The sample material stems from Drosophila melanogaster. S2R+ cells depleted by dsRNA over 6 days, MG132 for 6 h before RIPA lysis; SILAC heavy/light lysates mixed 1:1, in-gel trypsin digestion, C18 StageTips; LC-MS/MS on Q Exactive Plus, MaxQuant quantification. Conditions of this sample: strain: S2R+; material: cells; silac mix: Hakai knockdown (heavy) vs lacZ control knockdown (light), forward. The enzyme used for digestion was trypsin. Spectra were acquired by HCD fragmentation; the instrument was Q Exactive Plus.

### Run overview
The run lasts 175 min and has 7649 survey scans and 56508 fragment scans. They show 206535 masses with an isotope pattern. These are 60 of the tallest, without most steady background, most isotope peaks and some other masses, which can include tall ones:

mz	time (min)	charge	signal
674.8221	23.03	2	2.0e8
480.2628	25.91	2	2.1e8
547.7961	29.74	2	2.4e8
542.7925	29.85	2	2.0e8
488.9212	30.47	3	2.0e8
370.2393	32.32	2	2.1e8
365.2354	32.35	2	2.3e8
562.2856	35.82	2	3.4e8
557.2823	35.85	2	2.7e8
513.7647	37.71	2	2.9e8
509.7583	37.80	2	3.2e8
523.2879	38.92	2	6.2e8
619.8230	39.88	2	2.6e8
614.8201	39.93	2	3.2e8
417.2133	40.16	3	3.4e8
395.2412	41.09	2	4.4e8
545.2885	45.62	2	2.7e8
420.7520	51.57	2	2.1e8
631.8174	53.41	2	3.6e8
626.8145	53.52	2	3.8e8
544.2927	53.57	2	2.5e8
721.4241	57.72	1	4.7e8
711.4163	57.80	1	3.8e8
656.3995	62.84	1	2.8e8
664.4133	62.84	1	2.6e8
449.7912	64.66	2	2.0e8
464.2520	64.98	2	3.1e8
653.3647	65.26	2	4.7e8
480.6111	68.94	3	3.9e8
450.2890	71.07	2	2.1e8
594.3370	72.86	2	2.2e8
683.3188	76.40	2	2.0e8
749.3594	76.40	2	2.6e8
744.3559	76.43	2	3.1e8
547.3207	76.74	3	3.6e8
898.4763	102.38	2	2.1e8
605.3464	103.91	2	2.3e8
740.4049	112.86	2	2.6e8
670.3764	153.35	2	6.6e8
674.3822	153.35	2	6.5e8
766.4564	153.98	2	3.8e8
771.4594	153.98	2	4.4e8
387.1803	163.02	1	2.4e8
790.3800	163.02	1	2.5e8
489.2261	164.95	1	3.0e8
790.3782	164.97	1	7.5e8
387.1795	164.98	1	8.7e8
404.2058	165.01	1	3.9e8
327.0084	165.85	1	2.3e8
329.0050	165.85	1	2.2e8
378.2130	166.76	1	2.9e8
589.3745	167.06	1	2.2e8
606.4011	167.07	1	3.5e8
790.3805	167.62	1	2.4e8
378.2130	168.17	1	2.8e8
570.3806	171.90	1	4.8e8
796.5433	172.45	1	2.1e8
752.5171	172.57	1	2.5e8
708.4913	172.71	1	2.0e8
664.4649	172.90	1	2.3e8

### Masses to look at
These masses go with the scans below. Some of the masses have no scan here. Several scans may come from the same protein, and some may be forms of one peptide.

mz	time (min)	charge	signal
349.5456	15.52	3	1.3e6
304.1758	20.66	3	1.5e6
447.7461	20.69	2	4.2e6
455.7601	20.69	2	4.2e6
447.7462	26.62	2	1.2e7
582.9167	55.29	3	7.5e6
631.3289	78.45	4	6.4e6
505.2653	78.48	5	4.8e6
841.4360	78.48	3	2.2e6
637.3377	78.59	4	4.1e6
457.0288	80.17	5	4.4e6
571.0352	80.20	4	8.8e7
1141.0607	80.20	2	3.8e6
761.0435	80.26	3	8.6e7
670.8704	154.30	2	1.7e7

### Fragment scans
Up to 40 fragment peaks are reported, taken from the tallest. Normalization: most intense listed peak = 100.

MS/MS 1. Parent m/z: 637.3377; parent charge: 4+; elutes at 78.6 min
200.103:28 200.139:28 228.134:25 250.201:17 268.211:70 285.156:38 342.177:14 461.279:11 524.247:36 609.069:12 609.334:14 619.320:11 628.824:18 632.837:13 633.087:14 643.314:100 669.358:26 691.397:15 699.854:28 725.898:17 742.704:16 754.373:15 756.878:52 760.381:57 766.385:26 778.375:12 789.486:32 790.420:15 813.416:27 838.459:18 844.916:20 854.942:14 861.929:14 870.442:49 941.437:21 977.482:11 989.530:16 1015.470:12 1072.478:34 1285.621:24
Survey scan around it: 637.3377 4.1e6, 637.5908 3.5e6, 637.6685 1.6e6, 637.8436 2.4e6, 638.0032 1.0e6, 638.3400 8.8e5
Interpreted peaks:
mz,ion
268.211,y2
691.397,y6
838.459,y7
742.704,y20 3+
766.385,y21 3+
609.069,y22 4+
250.201,b2
461.279,b9 2+
669.358,b13 2+
725.898,b14 2+
790.420,b15 2+
854.942,b16 2+
619.320,b17 3+
760.381,b21 3+
632.837,precursor-H2O 4+
633.087,precursor-NH3 4+
228.134,internal-GIG
Hits:
1. LK(+8)AHGIGVHSAEEIEEFGK(+8)DDLK(+8) (confidence 0.90)
Source protein: Failed axon connections (fax, Q95RI5)

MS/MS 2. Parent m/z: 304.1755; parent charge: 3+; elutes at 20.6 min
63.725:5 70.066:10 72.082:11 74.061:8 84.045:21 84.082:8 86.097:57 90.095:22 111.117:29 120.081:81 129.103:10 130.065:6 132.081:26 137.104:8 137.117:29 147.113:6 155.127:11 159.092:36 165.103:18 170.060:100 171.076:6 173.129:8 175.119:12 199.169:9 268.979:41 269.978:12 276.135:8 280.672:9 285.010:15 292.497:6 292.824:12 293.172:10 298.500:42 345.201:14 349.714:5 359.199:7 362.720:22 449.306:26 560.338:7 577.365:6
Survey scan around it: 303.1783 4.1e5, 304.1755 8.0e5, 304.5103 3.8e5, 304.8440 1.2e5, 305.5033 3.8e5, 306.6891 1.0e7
Interpreted peaks:
mz,ion
155.127,y1
449.306,y4
577.365,y5
362.720,y6 2+
137.117,y1-H2O
560.338,y5-NH3
280.672,y5-NH3 2+
298.500,precursor-NH3 3+
74.061,imm T
84.045,imm Q-NH3
120.081,imm F
159.092,imm W
Hits:
1. WFQGTK(+8)K(+8) (confidence 0.65)
2. none of these (confidence 0.35)
Source protein: Failed axon connections (fax, Q95RI5), if the peptide is right

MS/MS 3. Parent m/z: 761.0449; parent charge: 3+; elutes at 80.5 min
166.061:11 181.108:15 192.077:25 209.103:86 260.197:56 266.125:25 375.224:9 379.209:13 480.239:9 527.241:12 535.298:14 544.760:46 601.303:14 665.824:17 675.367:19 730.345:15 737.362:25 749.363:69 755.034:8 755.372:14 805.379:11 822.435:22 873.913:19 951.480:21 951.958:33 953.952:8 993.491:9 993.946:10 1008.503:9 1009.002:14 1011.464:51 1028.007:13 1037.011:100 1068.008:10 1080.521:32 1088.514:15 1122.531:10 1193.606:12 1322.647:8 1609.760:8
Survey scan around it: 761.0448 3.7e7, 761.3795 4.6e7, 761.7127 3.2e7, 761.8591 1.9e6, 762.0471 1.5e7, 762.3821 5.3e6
Interpreted peaks:
mz,ion
260.197,y2
375.224,y3
675.367,y6
822.435,y7
951.480,y8
1080.521,y9
1193.606,y10
1322.647,y11
1609.760,y14
805.379,y14 2+
873.913,y15 2+
951.958,y17 2+
1008.503,y18 2+
1037.011,y19 2+
737.362,y20 3+
209.103,b2
266.125,b3
379.209,b4
535.298,b6
480.239,b10 2+
1088.514,b11
544.760,b11 2+
601.303,b12 2+
665.824,b13 2+
730.345,b14 2+
953.952,b18 2+
1011.464,b19 2+
1068.008,b20 2+
1028.007,y19-H2O 2+
181.108,a2
755.034,precursor-H2O 3+
755.372,precursor-NH3 3+
1009.002,y18 2+ isotope
Hits:
1. AHGIGVHSAEEIEEFGKDDLK (confidence 0.99)
Source protein: Failed axon connections (fax, Q95RI5)

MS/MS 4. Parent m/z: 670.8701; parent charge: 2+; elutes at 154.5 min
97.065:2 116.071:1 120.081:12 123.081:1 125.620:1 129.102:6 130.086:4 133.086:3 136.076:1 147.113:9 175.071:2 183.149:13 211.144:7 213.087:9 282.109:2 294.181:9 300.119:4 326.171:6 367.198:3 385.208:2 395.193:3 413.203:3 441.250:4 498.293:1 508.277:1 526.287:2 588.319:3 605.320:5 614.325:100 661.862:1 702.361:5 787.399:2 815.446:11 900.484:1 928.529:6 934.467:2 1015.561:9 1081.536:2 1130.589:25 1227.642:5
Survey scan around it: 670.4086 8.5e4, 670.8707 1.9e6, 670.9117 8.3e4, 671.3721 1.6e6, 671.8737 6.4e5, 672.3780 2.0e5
Interpreted peaks:
mz,ion
147.113,y1
294.181,y2
441.250,y3
588.319,y4
702.361,y5
815.446,y6
928.529,y7
1015.561,y8
1130.589,y9
1227.642,y10
614.325,y10 2+
211.144,b2
326.171,b3
413.203,b4
526.287,b5
900.484,b8
129.102,y1-H2O
130.086,y1-NH3
605.320,y10-H2O 2+
395.193,b4-H2O
183.149,a2
385.208,a4
498.293,a5
661.862,precursor-H2O 2+
213.087,internal-PN(deam)
282.109,internal-PN(deam)S-H2O
300.119,internal-PN(deam)S
120.081,imm F
Hits:
1. LPN(deam)SILNFFFK (confidence 0.99)
Source protein: Failed axon connections (fax, Q95RI5)

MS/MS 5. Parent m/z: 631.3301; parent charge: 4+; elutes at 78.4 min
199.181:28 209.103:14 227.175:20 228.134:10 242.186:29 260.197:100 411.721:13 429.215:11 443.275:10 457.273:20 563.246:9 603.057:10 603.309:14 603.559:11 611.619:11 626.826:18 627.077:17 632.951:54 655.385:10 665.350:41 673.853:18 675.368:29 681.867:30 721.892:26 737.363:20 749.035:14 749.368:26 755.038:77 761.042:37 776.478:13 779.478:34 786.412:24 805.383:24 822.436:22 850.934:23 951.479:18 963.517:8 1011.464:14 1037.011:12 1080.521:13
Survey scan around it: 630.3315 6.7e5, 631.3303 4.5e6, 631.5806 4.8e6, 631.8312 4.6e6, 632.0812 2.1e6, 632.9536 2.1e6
Relative to scan 3, the neutral mass is about 241.18 Da heavier. The peaks in common include that scan's y2, y6, y7, y8, y9, y14 2+, y19 2+ and y20 3+. Shifted by that mass, divided by the ion's charge: that scan's b6 to 776.478 (b8 here), b11 2+ to 665.350 (b13 2+ here), b12 2+ to 721.892 (b14 2+ here), b13 2+ to 786.412 (b15 2+ here), b14 2+ to 850.934 (b16 2+ here).
Interpreted peaks:
mz,ion
260.197,y2
675.368,y6
822.436,y7
411.721,y7 2+
951.479,y8
1080.521,y9
805.383,y14 2+
1037.011,y19 2+
737.363,y20 3+
761.042,y21 3+
603.057,y22 4+
242.186,b2
776.478,b8
457.273,b9 2+
665.350,b13 2+
721.892,b14 2+
786.412,b15 2+
850.934,b16 2+
755.038,b21 3+
626.826,precursor-H2O 4+
627.077,precursor-NH3 4+
209.103,internal-AH
228.134,internal-GIG
603.309,y22 4+ isotope
603.559,y22 4+ 2nd isotope
Hits:
1. LKAHGIGVHSAEEIEEFGKDDLK (confidence 0.99)
Source protein: Failed axon connections (fax, Q95RI5)

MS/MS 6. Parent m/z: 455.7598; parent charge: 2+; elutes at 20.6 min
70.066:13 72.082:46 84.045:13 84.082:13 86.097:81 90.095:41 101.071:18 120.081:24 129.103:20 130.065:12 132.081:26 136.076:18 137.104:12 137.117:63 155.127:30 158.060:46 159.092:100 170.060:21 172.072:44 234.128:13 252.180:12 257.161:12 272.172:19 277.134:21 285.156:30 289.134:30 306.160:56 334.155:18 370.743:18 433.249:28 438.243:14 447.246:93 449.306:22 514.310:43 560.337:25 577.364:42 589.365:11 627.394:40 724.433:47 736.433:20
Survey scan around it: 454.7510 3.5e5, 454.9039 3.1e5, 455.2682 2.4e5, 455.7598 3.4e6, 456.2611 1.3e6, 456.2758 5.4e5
Interpreted peaks:
mz,ion
155.127,y1
449.306,y4
577.364,y5
724.433,y6
334.155,b2
137.117,y1-H2O
560.337,y5-NH3
306.160,a2
447.246,precursor-NH3 2+
84.045,imm Q-NH3
101.071,imm Q
120.081,imm F
159.092,imm W
Hits:
1. WFQGTK(+8)K(+8) (confidence 0.99)
Source protein: Failed axon connections (fax, Q95RI5)

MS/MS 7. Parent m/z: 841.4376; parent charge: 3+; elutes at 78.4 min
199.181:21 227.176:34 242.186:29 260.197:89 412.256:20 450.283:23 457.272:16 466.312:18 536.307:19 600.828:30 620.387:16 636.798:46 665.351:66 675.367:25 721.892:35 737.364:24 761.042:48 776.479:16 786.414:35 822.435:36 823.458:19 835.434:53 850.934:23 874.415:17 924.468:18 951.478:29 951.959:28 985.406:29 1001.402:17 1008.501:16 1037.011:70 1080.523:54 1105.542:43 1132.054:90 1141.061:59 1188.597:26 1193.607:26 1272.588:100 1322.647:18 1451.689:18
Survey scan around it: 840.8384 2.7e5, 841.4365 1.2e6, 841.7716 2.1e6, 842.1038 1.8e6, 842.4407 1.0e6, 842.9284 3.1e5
The same neutral mass as scan 5, at another charge and at about the same time. Shared peaks include that scan's y2, y6, y7, y8, y9, y19 2+, y20 3+ and y21 3+.
Interpreted peaks:
mz,ion
260.197,y2
675.367,y6
822.435,y7
951.478,y8
1080.523,y9
1193.607,y10
1322.647,y11
1451.689,y12
951.959,y17 2+
1008.501,y18 2+
1037.011,y19 2+
1105.542,y20 2+
737.364,y20 3+
1141.061,y21 2+
761.042,y21 3+
242.186,b2
450.283,b4
620.387,b6
776.479,b8
457.272,b9 2+
536.307,b11 2+
600.828,b12 2+
665.351,b13 2+
721.892,b14 2+
786.414,b15 2+
850.934,b16 2+
924.468,b17 2+
1132.054,b21 2+
1188.597,b22 2+
835.434,precursor-H2O 3+
Hits:
1. LKAHGIGVHSAEEIEEFGKDDLK (confidence 0.99)
Source protein: Failed axon connections (fax, Q95RI5)

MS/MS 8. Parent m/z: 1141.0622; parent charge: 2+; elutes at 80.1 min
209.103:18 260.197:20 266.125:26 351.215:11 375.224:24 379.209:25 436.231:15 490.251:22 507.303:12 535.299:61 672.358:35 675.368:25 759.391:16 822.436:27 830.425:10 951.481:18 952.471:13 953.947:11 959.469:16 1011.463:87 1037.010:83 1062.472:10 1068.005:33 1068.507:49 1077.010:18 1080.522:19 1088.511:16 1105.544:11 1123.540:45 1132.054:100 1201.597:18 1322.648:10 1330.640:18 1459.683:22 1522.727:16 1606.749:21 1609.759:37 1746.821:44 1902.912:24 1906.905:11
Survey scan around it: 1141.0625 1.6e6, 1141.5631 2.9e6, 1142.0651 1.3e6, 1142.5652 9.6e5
Same neutral mass as scan 3, at another charge and at about the same time. The peaks in common include scan 3's y3, y6, y7, y8, y9, y11, y14 and y19 2+.
Interpreted peaks:
mz,ion
260.197,y2
375.224,y3
490.251,y4
675.368,y6
822.436,y7
951.481,y8
1080.522,y9
1322.648,y11
1522.727,y13
1609.759,y14
1746.821,y15
1902.912,y17
1037.010,y19 2+
1105.544,y20 2+
209.103,b2
266.125,b3
379.209,b4
436.231,b5
535.299,b6
672.358,b7
759.391,b8
830.425,b9
959.469,b10
1088.511,b11
1201.597,b12
1330.640,b13
1459.683,b14
1606.749,b15
1906.905,b18
953.947,b18 2+
1011.463,b19 2+
1068.005,b20 2+
351.215,a4
507.303,a6
1132.054,precursor-H2O 2+
1068.507,b20 2+ isotope
Hits:
1. AHGIGVHSAEEIEEFGKDDLK (confidence 0.99)
Source protein: Failed axon connections (fax, Q95RI5)

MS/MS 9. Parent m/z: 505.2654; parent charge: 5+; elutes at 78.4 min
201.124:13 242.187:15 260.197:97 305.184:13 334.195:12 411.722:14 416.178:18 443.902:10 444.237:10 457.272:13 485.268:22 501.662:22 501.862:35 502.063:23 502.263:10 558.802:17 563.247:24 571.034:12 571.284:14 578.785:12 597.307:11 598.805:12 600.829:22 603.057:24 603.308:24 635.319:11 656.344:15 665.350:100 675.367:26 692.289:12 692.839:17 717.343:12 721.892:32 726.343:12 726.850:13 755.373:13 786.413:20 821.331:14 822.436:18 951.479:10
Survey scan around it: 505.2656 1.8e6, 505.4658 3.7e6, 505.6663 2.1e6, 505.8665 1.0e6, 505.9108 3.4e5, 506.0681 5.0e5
The same neutral mass as scan 7, in a different charge state and at about the same time. Recurring here: scan 7's b12 2+, b13 2+, b14 2+, b15 2+, y2, y6, y7 and y8.
Interpreted peaks:
mz,ion
260.197,y2
675.367,y6
822.436,y7
411.722,y7 2+
951.479,y8
597.307,y10 2+
726.343,y12 2+
242.187,b2
457.272,b9 2+
305.184,b9 3+
334.195,b10 3+
600.829,b12 2+
665.350,b13 2+
443.902,b13 3+
721.892,b14 2+
786.413,b15 2+
717.343,y12-H2O 2+
656.344,b13-H2O 2+
501.662,precursor-H2O 5+
501.862,precursor-NH3 5+
416.178,internal-GKDD
444.237,b13 3+ isotope
502.063,precursor-NH3 5+ isotope
502.263,precursor-NH3 5+ 2nd isotope
726.850,y12 2+ isotope
Hits:
1. LKAHGIGVHSAEEIEEFGKDDLK (confidence 0.99)
Source protein: Failed axon connections (fax, Q95RI5)

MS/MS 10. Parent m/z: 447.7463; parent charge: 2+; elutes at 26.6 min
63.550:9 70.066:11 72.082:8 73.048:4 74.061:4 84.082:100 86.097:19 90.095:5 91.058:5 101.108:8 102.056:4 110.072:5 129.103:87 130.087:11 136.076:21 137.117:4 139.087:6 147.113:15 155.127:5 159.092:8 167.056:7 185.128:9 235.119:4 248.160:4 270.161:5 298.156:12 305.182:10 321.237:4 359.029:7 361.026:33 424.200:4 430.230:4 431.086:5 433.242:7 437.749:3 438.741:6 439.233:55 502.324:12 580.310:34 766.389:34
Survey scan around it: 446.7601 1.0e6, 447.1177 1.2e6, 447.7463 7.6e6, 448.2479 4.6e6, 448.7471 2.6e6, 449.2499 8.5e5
Interpreted peaks:
mz,ion
147.113,y1
248.160,y2
305.182,y3
433.242,y4
580.310,y5
766.389,y6
129.103,y1-H2O
130.087,y1-NH3
298.156,b2-NH3
101.108,a1
438.741,precursor-H2O 2+
439.233,precursor-NH3 2+
74.061,imm T
84.082,imm K-NH3
159.092,imm W
Hits:
1. KWFQGTK (confidence 0.99)
Source protein: Failed axon connections (fax, Q95RI5)

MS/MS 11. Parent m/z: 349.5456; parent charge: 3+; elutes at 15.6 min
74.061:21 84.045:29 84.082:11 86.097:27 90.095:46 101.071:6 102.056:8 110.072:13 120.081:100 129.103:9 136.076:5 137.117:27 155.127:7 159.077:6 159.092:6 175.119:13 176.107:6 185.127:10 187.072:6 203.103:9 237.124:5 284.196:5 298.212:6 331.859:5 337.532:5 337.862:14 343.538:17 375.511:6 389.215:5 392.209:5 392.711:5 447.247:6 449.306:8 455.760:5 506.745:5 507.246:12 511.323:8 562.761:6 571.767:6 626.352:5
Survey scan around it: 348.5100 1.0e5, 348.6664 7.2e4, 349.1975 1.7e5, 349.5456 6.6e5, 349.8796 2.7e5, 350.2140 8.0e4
Interpreted peaks: none
Hits: not identified

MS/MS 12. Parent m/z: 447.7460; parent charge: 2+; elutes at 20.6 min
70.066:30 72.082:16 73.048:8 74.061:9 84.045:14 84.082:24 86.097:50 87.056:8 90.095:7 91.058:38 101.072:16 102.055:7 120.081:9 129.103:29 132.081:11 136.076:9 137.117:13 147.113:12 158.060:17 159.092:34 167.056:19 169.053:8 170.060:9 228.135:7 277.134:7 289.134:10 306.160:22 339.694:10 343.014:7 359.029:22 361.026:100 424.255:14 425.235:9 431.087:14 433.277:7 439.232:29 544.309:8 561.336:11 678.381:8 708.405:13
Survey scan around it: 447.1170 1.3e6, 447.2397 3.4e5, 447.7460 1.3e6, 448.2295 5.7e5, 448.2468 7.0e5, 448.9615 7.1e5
Compared with scan 6, the neutral mass is about 16.03 Da lighter. Shifted by that mass: scan 6's y4 to 433.277, y5 to 561.336, y6 to 708.405.
Interpreted peaks:
mz,ion
147.113,y1
433.277,y4
561.336,y5
708.405,y6
129.103,y1-H2O
544.309,y5-NH3
306.160,a2
439.232,precursor-NH3 2+
74.061,imm T
84.045,imm Q-NH3
84.082,imm K-NH3
101.072,imm Q
120.081,imm F
159.092,imm W
Hits:
1. WFQGTKK (confidence 0.90)
Source protein: Failed axon connections (fax, Q95RI5)

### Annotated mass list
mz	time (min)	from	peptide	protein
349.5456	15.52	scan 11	unassigned	-
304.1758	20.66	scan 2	WFQGTK(+8)K(+8) (uncertain)	fax, if the peptide is right
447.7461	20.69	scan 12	WFQGTKK	fax
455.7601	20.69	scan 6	WFQGTK(+8)K(+8)	fax
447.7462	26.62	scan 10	KWFQGTK	fax
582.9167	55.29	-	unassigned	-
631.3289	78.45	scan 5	LKAHGIGVHSAEEIEEFGKDDLK	fax
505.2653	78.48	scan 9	LKAHGIGVHSAEEIEEFGKDDLK	fax
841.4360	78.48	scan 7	LKAHGIGVHSAEEIEEFGKDDLK	fax
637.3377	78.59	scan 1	LK(+8)AHGIGVHSAEEIEEFGK(+8)DDLK(+8)	fax
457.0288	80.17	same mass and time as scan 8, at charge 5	AHGIGVHSAEEIEEFGKDDLK	fax
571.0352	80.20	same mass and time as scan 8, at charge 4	AHGIGVHSAEEIEEFGKDDLK	fax
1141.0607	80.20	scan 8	AHGIGVHSAEEIEEFGKDDLK	fax
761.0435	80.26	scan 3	AHGIGVHSAEEIEEFGKDDLK	fax
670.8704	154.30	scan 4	LPN(deam)SILNFFFK	fax

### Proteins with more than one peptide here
- Scans 1, 3, 4, 5, 6, 7, 8, 9, 10 and 12: 5 peptides of Failed axon connections (fax, Q95RI5). These scans cover residues 236-246 and 252-282 of its 418 residues. Scan 2 may belong here too.